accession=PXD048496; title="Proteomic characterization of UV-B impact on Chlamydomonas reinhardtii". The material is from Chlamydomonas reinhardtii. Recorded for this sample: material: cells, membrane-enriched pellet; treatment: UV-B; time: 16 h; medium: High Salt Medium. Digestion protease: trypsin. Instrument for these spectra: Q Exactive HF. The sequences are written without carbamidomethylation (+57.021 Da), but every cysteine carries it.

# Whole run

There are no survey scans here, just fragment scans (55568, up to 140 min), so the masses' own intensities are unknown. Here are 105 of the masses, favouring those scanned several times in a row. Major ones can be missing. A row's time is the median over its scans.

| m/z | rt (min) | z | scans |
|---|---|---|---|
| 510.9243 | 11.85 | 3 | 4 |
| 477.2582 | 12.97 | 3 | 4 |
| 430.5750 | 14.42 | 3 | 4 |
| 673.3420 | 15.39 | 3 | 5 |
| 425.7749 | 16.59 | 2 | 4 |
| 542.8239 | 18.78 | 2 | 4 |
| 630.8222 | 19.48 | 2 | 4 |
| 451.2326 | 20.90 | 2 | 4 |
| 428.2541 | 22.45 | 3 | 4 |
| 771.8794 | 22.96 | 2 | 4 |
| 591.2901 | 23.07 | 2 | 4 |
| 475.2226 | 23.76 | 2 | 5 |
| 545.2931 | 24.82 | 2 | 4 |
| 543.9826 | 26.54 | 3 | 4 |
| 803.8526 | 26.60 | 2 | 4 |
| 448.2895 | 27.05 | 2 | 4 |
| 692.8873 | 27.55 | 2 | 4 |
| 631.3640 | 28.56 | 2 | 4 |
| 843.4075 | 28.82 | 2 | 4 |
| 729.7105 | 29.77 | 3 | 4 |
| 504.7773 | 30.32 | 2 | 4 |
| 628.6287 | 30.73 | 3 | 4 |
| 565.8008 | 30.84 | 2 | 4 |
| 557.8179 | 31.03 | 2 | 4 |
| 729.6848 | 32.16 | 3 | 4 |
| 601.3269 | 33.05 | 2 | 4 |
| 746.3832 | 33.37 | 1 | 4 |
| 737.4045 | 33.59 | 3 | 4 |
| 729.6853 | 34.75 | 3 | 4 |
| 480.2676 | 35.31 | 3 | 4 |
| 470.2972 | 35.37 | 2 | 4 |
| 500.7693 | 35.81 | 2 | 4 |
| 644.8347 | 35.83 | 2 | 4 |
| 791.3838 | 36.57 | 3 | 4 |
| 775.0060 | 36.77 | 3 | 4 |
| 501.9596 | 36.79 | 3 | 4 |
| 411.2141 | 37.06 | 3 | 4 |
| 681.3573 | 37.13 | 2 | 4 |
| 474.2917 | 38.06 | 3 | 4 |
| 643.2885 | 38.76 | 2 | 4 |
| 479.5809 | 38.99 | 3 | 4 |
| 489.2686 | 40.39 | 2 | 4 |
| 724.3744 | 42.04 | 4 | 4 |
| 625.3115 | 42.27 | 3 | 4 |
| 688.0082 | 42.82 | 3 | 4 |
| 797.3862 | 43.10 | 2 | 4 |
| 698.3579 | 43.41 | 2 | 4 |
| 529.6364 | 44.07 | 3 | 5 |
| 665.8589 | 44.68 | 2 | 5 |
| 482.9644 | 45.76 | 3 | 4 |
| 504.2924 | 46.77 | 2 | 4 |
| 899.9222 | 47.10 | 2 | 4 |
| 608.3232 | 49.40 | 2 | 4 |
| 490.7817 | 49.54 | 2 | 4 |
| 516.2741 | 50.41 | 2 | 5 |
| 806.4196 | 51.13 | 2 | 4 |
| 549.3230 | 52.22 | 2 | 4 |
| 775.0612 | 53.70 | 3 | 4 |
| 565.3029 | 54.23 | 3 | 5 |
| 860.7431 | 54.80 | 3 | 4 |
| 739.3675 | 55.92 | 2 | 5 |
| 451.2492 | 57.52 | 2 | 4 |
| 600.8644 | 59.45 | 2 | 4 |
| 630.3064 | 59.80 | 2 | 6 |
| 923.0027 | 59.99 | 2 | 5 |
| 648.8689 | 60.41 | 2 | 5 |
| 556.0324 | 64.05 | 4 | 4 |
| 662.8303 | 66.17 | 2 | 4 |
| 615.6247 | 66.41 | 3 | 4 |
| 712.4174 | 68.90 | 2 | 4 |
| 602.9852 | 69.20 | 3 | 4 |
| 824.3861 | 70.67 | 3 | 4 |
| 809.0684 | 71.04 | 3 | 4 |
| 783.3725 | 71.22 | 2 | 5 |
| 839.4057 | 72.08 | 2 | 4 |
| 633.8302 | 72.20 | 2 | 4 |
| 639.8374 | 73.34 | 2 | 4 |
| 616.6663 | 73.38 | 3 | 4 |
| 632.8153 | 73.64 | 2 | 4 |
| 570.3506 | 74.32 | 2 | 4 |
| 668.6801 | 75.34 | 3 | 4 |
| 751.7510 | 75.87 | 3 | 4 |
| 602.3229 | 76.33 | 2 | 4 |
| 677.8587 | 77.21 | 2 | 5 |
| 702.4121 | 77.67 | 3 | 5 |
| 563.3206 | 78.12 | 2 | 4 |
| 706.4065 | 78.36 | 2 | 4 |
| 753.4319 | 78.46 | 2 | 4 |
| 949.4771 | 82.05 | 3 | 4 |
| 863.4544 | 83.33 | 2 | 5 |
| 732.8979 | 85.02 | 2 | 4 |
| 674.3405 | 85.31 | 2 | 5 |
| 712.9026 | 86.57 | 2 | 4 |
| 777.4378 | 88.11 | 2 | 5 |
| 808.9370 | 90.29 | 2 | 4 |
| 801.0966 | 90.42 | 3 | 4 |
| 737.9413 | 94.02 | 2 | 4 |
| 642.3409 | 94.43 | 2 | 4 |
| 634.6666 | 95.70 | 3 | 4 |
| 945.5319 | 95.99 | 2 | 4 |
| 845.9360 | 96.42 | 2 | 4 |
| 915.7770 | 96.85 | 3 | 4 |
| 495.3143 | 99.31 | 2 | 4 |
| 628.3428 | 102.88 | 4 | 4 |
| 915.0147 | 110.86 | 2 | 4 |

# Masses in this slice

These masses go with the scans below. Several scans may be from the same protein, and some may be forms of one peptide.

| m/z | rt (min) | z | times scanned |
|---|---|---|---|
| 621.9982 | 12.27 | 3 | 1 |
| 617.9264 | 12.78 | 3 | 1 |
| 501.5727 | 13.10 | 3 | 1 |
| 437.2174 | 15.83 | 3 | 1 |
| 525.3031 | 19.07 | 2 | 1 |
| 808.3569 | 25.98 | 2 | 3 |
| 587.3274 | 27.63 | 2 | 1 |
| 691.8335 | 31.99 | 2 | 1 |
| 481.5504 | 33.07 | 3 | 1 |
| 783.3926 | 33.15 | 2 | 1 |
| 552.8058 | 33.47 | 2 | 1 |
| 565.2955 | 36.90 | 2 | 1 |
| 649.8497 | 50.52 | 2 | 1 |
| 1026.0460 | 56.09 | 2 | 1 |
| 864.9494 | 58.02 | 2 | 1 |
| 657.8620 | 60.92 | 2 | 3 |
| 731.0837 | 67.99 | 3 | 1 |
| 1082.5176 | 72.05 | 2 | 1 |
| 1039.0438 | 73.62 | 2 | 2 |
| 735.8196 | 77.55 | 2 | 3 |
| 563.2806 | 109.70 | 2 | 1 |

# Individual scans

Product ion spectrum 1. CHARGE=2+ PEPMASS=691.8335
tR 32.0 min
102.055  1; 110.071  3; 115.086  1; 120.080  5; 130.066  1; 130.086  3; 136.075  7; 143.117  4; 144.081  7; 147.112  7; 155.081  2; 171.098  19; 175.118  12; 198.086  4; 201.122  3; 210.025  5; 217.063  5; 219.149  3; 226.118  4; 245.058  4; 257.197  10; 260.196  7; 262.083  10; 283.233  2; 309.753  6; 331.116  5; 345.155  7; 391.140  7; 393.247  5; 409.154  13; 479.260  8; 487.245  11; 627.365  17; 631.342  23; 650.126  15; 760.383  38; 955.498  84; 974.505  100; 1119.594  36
First choice: M[+15.9949]NFTIEGADQLK
Assignment confidence: very strong, 99%
Runners-up: n/a
Source protein: shikimate kinase (CHLRE_10g436350v5, A0A2K3DA77)
Fragment matches: immonium E 102.055 | immonium F 120.080 | y1-NH3 130.086 | y1 147.112 | b2-CH4SO 198.086 | b2-NH3 245.058 | y2 260.196 | b2 262.083 | b3-CH4SO 345.155 | b3-H2O 391.140 | b3 409.154 | y6 631.342 | y7 760.383 | y9 974.505

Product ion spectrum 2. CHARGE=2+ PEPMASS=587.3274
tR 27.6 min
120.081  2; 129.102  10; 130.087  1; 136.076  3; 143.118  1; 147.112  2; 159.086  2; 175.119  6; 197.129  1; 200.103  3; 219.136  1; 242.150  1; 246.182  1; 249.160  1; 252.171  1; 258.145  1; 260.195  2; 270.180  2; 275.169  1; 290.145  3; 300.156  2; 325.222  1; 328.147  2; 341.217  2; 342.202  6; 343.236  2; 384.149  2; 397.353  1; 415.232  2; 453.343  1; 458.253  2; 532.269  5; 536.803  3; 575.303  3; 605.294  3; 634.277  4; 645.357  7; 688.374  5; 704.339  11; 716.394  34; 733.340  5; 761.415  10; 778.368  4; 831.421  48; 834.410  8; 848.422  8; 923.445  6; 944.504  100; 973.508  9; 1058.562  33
First choice: TKLDALLEDR
Assignment confidence: very strong, 99%
Runners-up: n/a
Source protein: shikimate kinase (CHLRE_10g436350v5, A0A2K3DA77)
Fragment matches: y1 175.119 | y2 290.145 | int. LDA 300.156 | b3-H2O 325.222 | b3 343.236 | y4 532.269 | y9^2 536.803 | y5 645.357 | y6 716.394 | y7 831.421 | y8 944.504

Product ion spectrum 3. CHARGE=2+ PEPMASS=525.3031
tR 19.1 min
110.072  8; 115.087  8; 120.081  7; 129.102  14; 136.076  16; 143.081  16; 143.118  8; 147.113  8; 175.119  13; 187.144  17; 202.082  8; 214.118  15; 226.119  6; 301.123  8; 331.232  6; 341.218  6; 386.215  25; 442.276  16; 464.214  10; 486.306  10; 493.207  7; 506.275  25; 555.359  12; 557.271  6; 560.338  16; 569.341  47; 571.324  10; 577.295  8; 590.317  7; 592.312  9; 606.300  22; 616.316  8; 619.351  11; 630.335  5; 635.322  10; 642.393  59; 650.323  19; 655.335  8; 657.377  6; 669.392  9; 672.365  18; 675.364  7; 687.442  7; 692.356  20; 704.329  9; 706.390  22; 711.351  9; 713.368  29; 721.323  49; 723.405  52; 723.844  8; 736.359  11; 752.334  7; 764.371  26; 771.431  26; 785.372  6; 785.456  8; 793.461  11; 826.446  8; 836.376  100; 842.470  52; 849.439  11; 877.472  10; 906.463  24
First choice: AAALYTQAIK
Assignment confidence: very strong, 99%
Runners-up: n/a
Source protein: Uncharacterized protein (CHLRE_02g106850v5, A8I3Y8)
Fragment matches: a2 115.087 | y1-H2O 129.102 | immonium Y 136.076 | b2 143.081 | y1 147.113 | b3 214.118 | y3 331.232 | y5 560.338 | y6 723.405

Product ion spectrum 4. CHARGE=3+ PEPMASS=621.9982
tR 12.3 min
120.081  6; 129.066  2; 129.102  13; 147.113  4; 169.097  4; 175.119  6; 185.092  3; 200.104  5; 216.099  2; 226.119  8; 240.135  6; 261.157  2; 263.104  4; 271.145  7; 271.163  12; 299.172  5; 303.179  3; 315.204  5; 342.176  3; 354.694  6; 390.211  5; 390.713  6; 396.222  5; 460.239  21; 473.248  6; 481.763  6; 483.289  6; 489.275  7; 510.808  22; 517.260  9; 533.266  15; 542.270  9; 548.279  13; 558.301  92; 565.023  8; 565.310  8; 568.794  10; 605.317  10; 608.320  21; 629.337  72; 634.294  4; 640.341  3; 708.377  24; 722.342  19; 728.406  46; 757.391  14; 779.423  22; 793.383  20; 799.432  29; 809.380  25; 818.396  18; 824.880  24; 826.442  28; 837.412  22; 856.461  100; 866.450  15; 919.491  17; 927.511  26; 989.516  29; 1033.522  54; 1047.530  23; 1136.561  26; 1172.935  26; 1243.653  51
First choice: GRPPASAAAGTAGAVAPASAGR
Assignment confidence: very strong, 99%
Runners-up: n/a
Source protein: Uncharacterized protein (CHLRE_19g750147v5, A0A2K3CNC6)
Fragment matches: int. AG 129.066 | int. PA 169.097 | y1 175.119 | int. AAG 200.104 | int. SAG 216.099 | b5^2 240.135 | y6-NH3^2 271.145 | int. AGAV 299.172 | y3 303.179 | b8^2 354.694 | y4 390.211 | b11-H2O^2 460.239 | b13^2 533.266 | y6 558.301 | b14^2 568.794 | y15-H2O^2 605.317 | y7 629.337 | b8 708.377 | y8 728.406 | b9 779.423 | y9 799.432 | y10 856.461 | b11-H2O 919.491 | y11 927.511 | b13-H2O 1047.530 | b14 1136.561

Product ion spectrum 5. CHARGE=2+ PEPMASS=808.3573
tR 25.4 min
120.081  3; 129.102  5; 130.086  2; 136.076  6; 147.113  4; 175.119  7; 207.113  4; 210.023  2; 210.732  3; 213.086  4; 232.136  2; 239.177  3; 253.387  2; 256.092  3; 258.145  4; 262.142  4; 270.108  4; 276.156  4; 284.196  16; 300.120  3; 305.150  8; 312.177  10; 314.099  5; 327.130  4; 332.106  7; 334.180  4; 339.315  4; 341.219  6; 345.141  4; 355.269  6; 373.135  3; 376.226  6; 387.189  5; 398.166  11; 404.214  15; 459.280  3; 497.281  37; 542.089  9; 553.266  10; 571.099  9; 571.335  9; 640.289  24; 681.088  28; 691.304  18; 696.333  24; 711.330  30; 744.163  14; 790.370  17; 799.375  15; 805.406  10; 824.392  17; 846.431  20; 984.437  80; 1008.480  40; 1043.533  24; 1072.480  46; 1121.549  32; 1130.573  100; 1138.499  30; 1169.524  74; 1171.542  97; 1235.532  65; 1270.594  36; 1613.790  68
First choice: FSPDGQCIASGSFDK
Assignment confidence: very strong, 99%
Runners-up: n/a
Source protein: Uncharacterized protein (CHLRE_06g255400v5, A0A2K3DMA3)
Fragment matches: immonium F 120.081 | y1-H2O 129.102 | y1-NH3 130.086 | y1 147.113 | a2 207.113 | y2 262.142 | int. PDG 270.108 | int. SPD 300.120 | int. PDGQ 398.166 | y5 553.266 | y6 640.289 | y13^2 691.304 | y7 711.330 | y9 984.437 | y11 1169.524

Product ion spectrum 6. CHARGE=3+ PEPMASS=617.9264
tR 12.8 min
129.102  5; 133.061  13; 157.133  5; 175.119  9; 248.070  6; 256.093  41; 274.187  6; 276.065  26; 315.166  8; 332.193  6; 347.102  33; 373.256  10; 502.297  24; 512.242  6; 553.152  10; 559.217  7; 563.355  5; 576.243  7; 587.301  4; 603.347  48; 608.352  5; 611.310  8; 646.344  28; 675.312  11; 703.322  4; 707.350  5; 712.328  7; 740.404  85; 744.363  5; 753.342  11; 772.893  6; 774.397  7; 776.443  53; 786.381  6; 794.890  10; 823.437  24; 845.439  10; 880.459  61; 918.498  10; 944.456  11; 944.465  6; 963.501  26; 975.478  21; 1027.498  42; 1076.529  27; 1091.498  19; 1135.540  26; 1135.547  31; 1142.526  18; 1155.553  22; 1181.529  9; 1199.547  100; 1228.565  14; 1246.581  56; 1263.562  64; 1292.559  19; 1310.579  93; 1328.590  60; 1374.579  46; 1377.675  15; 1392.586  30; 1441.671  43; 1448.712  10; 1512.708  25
First choice: DCAIEGDM[+15.9949]GM[+15.9949]HTEVVR
Assignment confidence: very strong, 99%
Runners-up: n/a
Source protein: Cytochrome c oxidase subunit 3 (cox3, Q9FV97)
Fragment matches: y1 175.119 | a2 248.070 | y2 274.187 | b2 276.065 | b3 347.102 | y3 373.256 | y4 502.297 | y5 603.347 | y6 740.404 | y13^2 753.342 | y7-CH4SO 823.437 | y8-CH4SO 880.459 | y8 944.465 | y9-CH4SO 1027.498 | y9 1091.498 | y10-CH4SO 1142.526 | y11-CH4SO 1199.547 | y12-CH4SO 1328.590 | y12-H2O 1374.579 | y12 1392.586 | y13-CH4SO 1441.671 | y14-CH4SO 1512.708
Probably mixed in: SGVNM[+15.9949]AVPTGGSQSNIQGK/3 at m/z 616.64, with y3 332.193 | b6 576.243 | b7 675.312 | y11 1076.529

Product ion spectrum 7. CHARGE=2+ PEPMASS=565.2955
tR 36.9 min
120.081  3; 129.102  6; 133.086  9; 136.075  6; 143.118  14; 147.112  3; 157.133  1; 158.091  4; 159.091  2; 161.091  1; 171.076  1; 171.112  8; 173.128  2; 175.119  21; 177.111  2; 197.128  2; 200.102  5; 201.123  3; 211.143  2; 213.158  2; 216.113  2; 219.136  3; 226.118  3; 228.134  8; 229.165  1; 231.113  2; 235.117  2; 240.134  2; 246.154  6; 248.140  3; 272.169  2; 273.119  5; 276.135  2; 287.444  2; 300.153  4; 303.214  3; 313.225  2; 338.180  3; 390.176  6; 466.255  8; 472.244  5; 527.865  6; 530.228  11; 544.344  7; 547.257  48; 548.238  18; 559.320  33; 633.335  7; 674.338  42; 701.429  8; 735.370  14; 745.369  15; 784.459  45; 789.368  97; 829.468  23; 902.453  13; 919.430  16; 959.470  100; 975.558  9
First choice: GLGLDDALEAR
Assignment confidence: very strong, 99%
Runners-up: n/a
Source protein: RuvB-like helicase (CHLRE_10g442700v5, A8II71)
Fragment matches: a2 143.118 | y1-NH3 158.091 | b2 171.112 | y1 175.119 | b3 228.134 | y2 246.154 | int. DAL 300.153 | y5 559.320 | y6 674.338 | y7 789.368 | y8 902.453 | y9 959.470

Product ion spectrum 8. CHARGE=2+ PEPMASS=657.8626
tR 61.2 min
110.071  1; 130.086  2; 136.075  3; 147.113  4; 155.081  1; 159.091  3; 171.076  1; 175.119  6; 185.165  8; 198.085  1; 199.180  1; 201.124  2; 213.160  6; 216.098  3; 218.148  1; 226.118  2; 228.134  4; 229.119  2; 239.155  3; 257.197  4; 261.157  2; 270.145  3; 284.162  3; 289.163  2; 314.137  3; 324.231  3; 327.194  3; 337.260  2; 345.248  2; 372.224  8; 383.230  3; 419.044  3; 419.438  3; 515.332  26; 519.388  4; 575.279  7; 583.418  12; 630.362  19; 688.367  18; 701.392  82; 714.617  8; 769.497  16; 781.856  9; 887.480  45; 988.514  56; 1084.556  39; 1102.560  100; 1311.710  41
First choice: VLNTWADIINR
Assignment confidence: very strong, 99%
Runners-up: n/a
Source protein: Photosystem II protein D1 (psbA, P07753)
Fragment matches: immonium W 159.091 | y1 175.119 | a2 185.165 | int. DI-CO 201.124 | b2 213.160 | int. NT 216.098 | int. LN 228.134 | int. DI 229.119 | y2 289.163 | y4 515.332 | y5 630.362 | y6 701.392 | y7 887.480 | y8 988.514 | y9-H2O 1084.556 | y9 1102.560

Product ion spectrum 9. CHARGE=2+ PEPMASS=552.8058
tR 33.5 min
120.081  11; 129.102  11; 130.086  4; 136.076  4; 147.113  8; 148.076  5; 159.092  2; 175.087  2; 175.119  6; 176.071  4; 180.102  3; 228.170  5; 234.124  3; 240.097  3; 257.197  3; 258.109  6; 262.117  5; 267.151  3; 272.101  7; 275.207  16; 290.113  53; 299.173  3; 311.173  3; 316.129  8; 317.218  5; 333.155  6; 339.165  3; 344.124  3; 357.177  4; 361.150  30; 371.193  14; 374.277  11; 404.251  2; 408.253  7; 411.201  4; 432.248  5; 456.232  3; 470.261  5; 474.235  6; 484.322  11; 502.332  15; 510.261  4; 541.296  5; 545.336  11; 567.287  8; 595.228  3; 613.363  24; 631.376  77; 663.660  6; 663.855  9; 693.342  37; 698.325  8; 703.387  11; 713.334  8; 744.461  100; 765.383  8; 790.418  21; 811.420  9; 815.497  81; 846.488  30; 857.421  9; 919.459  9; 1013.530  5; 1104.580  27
First choice: [+27.9949]-FNALEQVKK
Assignment confidence: strong, 85%
Runners-up: n/a
Source protein: Cytochrome b559 subunit alpha (psbE, P48268)
Fragment matches: immonium F 120.081 | y1-H2O 129.102 | y1-NH3 130.086 | y1 147.113 | a1 148.076 | b1 176.071 | int. VK 228.170 | int. EQ-H2O 240.097 | y2-H2O 257.197 | int. EQ 258.109 | a2 262.117 | b2-H2O 272.101 | y2 275.207 | b2 290.113 | int. NAL 299.173 | a3 333.155 | int. EQV-H2O 339.165 | b3-NH3 344.124 | int. EQV 357.177 | b3 361.150 | int. LEQ 371.193 | y3 374.277 | y7^2 408.253 | int. LEQV 470.261 | b4 474.235 | y4-H2O 484.322 | y4 502.332 | y5-H2O 613.363 | y5 631.376 | y6 744.461 | y7 815.497

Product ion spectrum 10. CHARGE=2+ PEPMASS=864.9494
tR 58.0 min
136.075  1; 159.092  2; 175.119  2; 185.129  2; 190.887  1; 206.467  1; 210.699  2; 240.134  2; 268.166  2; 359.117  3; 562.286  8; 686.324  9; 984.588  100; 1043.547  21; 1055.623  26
First choice: ALENDMAPILVTATNR
Assignment confidence: strong, 90%
Runners-up: n/a
Source protein: RuvB-like helicase (CHLRE_10g442700v5, A8II71)
Fragment matches: y1 175.119 | b2 185.129 | int. END 359.117 | y9 984.588 | y10 1055.623

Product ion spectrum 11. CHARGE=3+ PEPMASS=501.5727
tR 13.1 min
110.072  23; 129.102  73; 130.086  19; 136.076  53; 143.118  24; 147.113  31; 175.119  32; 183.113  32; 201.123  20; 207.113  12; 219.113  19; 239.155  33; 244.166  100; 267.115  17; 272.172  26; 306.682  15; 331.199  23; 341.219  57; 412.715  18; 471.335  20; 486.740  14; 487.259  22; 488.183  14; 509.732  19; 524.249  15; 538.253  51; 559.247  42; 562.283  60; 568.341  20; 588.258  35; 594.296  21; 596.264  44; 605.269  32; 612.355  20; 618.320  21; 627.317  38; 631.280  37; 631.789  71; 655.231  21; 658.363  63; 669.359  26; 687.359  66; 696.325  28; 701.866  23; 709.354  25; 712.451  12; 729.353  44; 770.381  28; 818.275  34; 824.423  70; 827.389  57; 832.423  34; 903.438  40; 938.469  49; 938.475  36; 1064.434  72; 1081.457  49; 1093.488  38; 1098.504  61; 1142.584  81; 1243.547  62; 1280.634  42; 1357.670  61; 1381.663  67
First choice: AGLYCNHQDLSPK
Assignment confidence: very strong, 99%
Runners-up: n/a
Source protein: Major facilitator superfamily (MFS) profile domain-containing protein (CHLRE_16g663600v5, A0A2K3CTP7)
Fragment matches: immonium H 110.072 | y1-H2O 129.102 | y1-NH3 130.086 | immonium Y 136.076 | y1 147.113 | y2 244.166 | y3 331.199 | y7^2 412.715 | y10^2 631.280 | y6-H2O 669.359 | y6 687.359 | y7 824.423 | y8 938.469 | y9-NH3 1081.457 | y9 1098.504 | y10-H2O 1243.547

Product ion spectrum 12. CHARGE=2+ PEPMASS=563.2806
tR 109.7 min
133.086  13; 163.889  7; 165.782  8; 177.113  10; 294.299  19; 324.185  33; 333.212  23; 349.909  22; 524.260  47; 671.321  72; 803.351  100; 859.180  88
First choice: [-17.0265]-QVLMFWYR
Assignment confidence: strong, 90%
Runners-up: n/a
Source protein: Uncharacterized protein (CHLRE_09g411200v5, A8J4Q7)
Fragment matches: b3 324.185 | y3 524.260 | y4 671.321

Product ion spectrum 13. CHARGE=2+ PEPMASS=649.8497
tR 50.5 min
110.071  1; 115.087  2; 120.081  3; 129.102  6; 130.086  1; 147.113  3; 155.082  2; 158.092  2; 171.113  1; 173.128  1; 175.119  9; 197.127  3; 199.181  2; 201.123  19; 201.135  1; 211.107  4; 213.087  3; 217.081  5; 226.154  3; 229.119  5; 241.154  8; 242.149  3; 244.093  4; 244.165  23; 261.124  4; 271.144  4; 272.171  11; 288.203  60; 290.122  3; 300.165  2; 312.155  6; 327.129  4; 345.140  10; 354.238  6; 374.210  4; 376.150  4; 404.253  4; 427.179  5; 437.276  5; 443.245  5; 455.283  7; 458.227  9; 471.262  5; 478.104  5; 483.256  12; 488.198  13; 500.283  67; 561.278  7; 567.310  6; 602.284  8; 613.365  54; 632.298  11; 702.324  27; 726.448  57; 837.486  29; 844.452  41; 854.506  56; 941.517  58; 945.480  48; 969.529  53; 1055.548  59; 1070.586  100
First choice: EVTDQLLPDLR
Assignment confidence: very strong, 99%
Runners-up: n/a
Source protein: shikimate kinase (CHLRE_10g436350v5, A0A2K3DA77)
Fragment matches: y1-NH3 158.092 | y1 175.119 | a2 201.123 | b2-H2O 211.107 | int. PD 213.087 | int. TD 217.081 | b2 229.119 | int. QL 242.149 | int. DQ 244.093 | y2 288.203 | b3-H2O 312.155 | int. TDQ-H2O 327.129 | int. TDQ 345.140 | b4-H2O 427.179 | int. TDQL 458.227 | y4-NH3 483.256 | y4 500.283 | y5 613.365 | y6 726.448 | y7-NH3 837.486 | y7 854.506 | y8 969.529 | y9 1070.586

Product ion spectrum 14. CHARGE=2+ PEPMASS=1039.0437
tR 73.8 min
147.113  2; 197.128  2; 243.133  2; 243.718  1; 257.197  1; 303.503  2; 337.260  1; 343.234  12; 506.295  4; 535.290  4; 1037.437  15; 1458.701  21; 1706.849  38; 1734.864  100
First choice: [+27.9949]-TLTPSQFCRPLEIYPVK
Assignment confidence: very weak, 35%
Runners-up: n/a
Source protein: Uncharacterized protein (CHLRE_09g411200v5, A8J4Q7), if the peptide is right
Fragment matches: y1 147.113 | int. PV 197.128 | b2 243.133 | y3 343.234 | y4 506.295 | b12 1458.701 | a14 1706.849 | b14 1734.864

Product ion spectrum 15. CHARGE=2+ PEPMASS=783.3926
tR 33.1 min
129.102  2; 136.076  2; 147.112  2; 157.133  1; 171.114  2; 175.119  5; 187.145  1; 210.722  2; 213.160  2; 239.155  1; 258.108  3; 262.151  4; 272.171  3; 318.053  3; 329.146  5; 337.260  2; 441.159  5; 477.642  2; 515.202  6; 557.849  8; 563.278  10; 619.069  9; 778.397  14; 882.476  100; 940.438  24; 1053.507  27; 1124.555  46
First choice: LAQEAIYVDVSDSR
Assignment confidence: strong, 90%
Runners-up: n/a
Source protein: Uncharacterized protein (CHLRE_09g411200v5, A8J4Q7)
Fragment matches: immonium Y 136.076 | a2 157.133 | y1 175.119 | int. QE 258.108 | y2 262.151 | int. AQE 329.146 | y5 563.278 | y8 940.438 | y10 1124.555

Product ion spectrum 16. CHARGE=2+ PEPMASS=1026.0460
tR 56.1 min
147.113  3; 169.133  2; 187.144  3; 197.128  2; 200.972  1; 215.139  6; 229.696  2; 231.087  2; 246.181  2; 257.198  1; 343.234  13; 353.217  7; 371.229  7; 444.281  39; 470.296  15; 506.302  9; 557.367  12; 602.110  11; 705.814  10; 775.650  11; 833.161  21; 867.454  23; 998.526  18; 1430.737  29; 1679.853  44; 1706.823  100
First choice: TLTPSQFCRPLEIYPVK as its M+2 isotope
Assignment confidence: strong, 90%
Runners-up: n/a
Source protein: Uncharacterized protein (CHLRE_09g411200v5, A8J4Q7)
Fragment matches: y1 147.113 | a2 187.144 | b2-H2O 197.128 | b2 215.139 | y2 246.181 | y3 343.234 | y4 506.302 | y14^2 867.454

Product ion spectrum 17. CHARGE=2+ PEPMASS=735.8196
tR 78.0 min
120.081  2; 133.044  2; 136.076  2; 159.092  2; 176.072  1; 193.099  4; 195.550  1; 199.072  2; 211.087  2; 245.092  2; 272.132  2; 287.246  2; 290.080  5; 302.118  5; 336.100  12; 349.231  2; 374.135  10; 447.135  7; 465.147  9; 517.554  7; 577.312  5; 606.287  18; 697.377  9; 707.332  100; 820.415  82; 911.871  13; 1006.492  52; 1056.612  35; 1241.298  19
First choice: [+27.9949]-FCEWITSTENR
Assignment confidence: strong, 90%
Runners-up: n/a
Source protein: Photosystem II protein D1 (psbA, P07753)
Fragment matches: immonium F 120.081 | immonium C(cam) 133.044 | immonium W 159.092 | b1 176.072 | y2-NH3 272.132 | int. CE 290.080 | b2 336.100 | b3-H2O 447.135 | b3 465.147 | y5 606.287 | y6 707.332 | y7 820.415 | y8 1006.492

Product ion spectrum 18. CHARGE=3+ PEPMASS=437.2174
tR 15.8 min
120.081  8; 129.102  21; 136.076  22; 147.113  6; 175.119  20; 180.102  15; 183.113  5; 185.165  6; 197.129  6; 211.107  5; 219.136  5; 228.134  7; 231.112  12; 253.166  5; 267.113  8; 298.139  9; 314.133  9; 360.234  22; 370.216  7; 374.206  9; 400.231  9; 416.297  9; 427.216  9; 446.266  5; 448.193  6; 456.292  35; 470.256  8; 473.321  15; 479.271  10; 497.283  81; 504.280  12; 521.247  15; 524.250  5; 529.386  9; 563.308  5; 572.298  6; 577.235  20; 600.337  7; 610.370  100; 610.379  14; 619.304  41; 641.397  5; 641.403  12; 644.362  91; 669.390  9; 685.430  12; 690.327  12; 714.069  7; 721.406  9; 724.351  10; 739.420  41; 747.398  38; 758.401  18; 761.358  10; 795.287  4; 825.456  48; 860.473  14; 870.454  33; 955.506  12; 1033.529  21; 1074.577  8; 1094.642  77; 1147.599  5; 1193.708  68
First choice: EFYMEHIGKR
Assignment confidence: very strong, 99%
Runners-up: n/a
Source protein: Cytochrome c oxidase subunit 3 (cox3, Q9FV97)
Fragment matches: immonium F 120.081 | immonium Y 136.076 | y1 175.119 | y3 360.234 | y6^2 370.216 | y7-NH3^2 427.216 | y4-NH3 456.292 | y4 473.321 | y5 610.379 | y6-H2O 721.406 | y6 739.420 | y7 870.454 | y8 1033.529

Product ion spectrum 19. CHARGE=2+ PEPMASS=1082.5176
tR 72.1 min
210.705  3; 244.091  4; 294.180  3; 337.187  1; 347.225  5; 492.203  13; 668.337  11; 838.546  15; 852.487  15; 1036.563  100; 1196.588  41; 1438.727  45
First choice: FTQDYAIECPSTGSLFSLK
Assignment confidence: strong, 90%
Runners-up: n/a
Source protein: Uncharacterized protein (CHLRE_09g411200v5, A8J4Q7)
Fragment matches: int. QD 244.091 | y3 347.225 | b4 492.203 | y8 852.487 | y10 1036.563 | y11 1196.588 | y13 1438.727

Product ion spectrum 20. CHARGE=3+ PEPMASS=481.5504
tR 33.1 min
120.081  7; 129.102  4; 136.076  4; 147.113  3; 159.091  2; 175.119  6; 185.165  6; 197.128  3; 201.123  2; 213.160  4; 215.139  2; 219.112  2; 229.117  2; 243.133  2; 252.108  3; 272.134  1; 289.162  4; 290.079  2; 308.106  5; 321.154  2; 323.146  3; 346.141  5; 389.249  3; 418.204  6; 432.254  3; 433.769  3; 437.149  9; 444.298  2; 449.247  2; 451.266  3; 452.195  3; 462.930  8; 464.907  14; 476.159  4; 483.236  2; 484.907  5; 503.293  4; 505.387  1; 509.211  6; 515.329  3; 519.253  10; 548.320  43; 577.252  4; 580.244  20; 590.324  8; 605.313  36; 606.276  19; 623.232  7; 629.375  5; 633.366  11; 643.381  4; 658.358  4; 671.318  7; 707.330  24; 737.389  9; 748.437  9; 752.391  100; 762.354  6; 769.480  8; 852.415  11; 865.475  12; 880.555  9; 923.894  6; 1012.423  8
Compared with scan 17, the neutral mass is about 28.00 Da lighter. Shared peaks include scan 17's y6. Moved by the same mass: that scan's b2 to 308.106, b3 to 437.149.
First choice: FCEWITSTENR
Assignment confidence: very strong, 99%
Runners-up: n/a
Source protein: Photosystem II protein D1 (psbA, P07753)
Fragment matches: immonium F 120.081 | immonium W 159.091 | y1 175.119 | y2-NH3 272.134 | y2 289.162 | b2 308.106 | y3 418.204 | b3 437.149 | y4 519.253 | b4 623.232 | y6 707.330

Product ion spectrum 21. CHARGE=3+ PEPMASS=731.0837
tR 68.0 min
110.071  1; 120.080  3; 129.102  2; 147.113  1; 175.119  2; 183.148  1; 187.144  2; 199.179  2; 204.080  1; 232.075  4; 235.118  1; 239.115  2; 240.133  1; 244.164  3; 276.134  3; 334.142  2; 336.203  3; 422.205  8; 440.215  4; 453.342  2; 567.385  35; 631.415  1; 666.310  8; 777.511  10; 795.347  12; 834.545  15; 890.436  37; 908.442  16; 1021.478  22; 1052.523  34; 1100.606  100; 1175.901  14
First choice: TLGKPTPVSAEEFGPLPPLIK
Assignment confidence: strong, 90%
Runners-up: n/a
Source protein: Uncharacterized protein (CHLRE_02g106850v5, A8I3Y8)
Fragment matches: immonium F 120.080 | y1-H2O 129.102 | y1 147.113 | y3^2 187.144 | a3 244.164 | y5 567.385 | y8 834.545

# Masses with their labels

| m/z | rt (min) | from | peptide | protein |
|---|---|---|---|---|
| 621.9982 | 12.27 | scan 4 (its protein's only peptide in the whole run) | GRPPASAAAGTAGAVAPASAGR | Uncharacterized protein (A0A2K3CNC6) (rests on one peptide) |
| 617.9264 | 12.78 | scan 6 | DCAIEGDM[+15.9949]GM[+15.9949]HTEVVR | cox3 |
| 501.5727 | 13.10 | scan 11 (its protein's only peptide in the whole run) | AGLYCNHQDLSPK | Major facilitator superfamily (MFS) profile domain-containing protein (A0A2K3CTP7) (rests on one peptide) |
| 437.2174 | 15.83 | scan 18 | EFYMEHIGKR | cox3 |
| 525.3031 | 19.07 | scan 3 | AAALYTQAIK | Uncharacterized protein (A8I3Y8) |
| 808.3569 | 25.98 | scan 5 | FSPDGQCIASGSFDK | Uncharacterized protein (A0A2K3DMA3) |
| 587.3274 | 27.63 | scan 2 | TKLDALLEDR | shikimate kinase (A0A2K3DA77) |
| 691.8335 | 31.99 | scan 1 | M[+15.9949]NFTIEGADQLK | shikimate kinase (A0A2K3DA77) |
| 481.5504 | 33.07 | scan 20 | FCEWITSTENR | psbA |
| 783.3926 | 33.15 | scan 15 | LAQEAIYVDVSDSR | Uncharacterized protein (A8J4Q7) |
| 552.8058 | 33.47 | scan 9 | [+27.9949]-FNALEQVKK | psbE |
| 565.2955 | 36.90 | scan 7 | GLGLDDALEAR | RuvB-like helicase (A8II71) |
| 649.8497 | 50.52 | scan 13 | EVTDQLLPDLR | shikimate kinase (A0A2K3DA77) |
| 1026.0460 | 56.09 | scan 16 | TLTPSQFCRPLEIYPVK as its M+2 isotope | Uncharacterized protein (A8J4Q7) |
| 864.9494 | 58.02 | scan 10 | ALENDMAPILVTATNR | RuvB-like helicase (A8II71) |
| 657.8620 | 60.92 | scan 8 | VLNTWADIINR | psbA |
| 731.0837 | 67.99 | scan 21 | TLGKPTPVSAEEFGPLPPLIK | Uncharacterized protein (A8I3Y8) |
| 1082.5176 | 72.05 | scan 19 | FTQDYAIECPSTGSLFSLK | Uncharacterized protein (A8J4Q7) |
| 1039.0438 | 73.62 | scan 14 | [+27.9949]-TLTPSQFCRPLEIYPVK (only a guess) | Uncharacterized protein (A8J4Q7), if the peptide is right |
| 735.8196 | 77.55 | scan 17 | [+27.9949]-FCEWITSTENR | psbA |
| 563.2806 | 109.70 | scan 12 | [-17.0265]-QVLMFWYR | Uncharacterized protein (A8J4Q7) |

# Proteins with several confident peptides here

- Scans 1, 2 and 13: 3 peptides of shikimate kinase (CHLRE_10g436350v5, A0A2K3DA77). These scans cover residues 92-102, 240-249 and 301-312 of its 332 residues.
- Scans 3 and 21: 2 peptides of Uncharacterized protein (CHLRE_02g106850v5, A8I3Y8). These scans cover residues 23-32 and 294-314 of its 314 residues.
- Scans 6 and 18: 2 peptides of Cytochrome c oxidase subunit 3 (cox3, Q9FV97). These scans cover residues 122-131 and 188-203 of its 382 residues.
- Scans 7 and 10: 2 peptides of RuvB-like helicase (CHLRE_10g442700v5, A8II71). These scans cover residues 29-39 and 314-329 of its 465 residues.
- Scans 8, 17 and 20: 2 peptides of Photosystem II protein D1 (psbA, P07753). These scans cover residues 17-27 and 313-323 of its 352 residues.
- Scans 12, 15, 16 and 19: 4 peptides of Uncharacterized protein (CHLRE_09g411200v5, A8J4Q7). These scans cover residues 98-105, 130-148 and 164-194 of its 306 residues. Scan 14 may belong here too.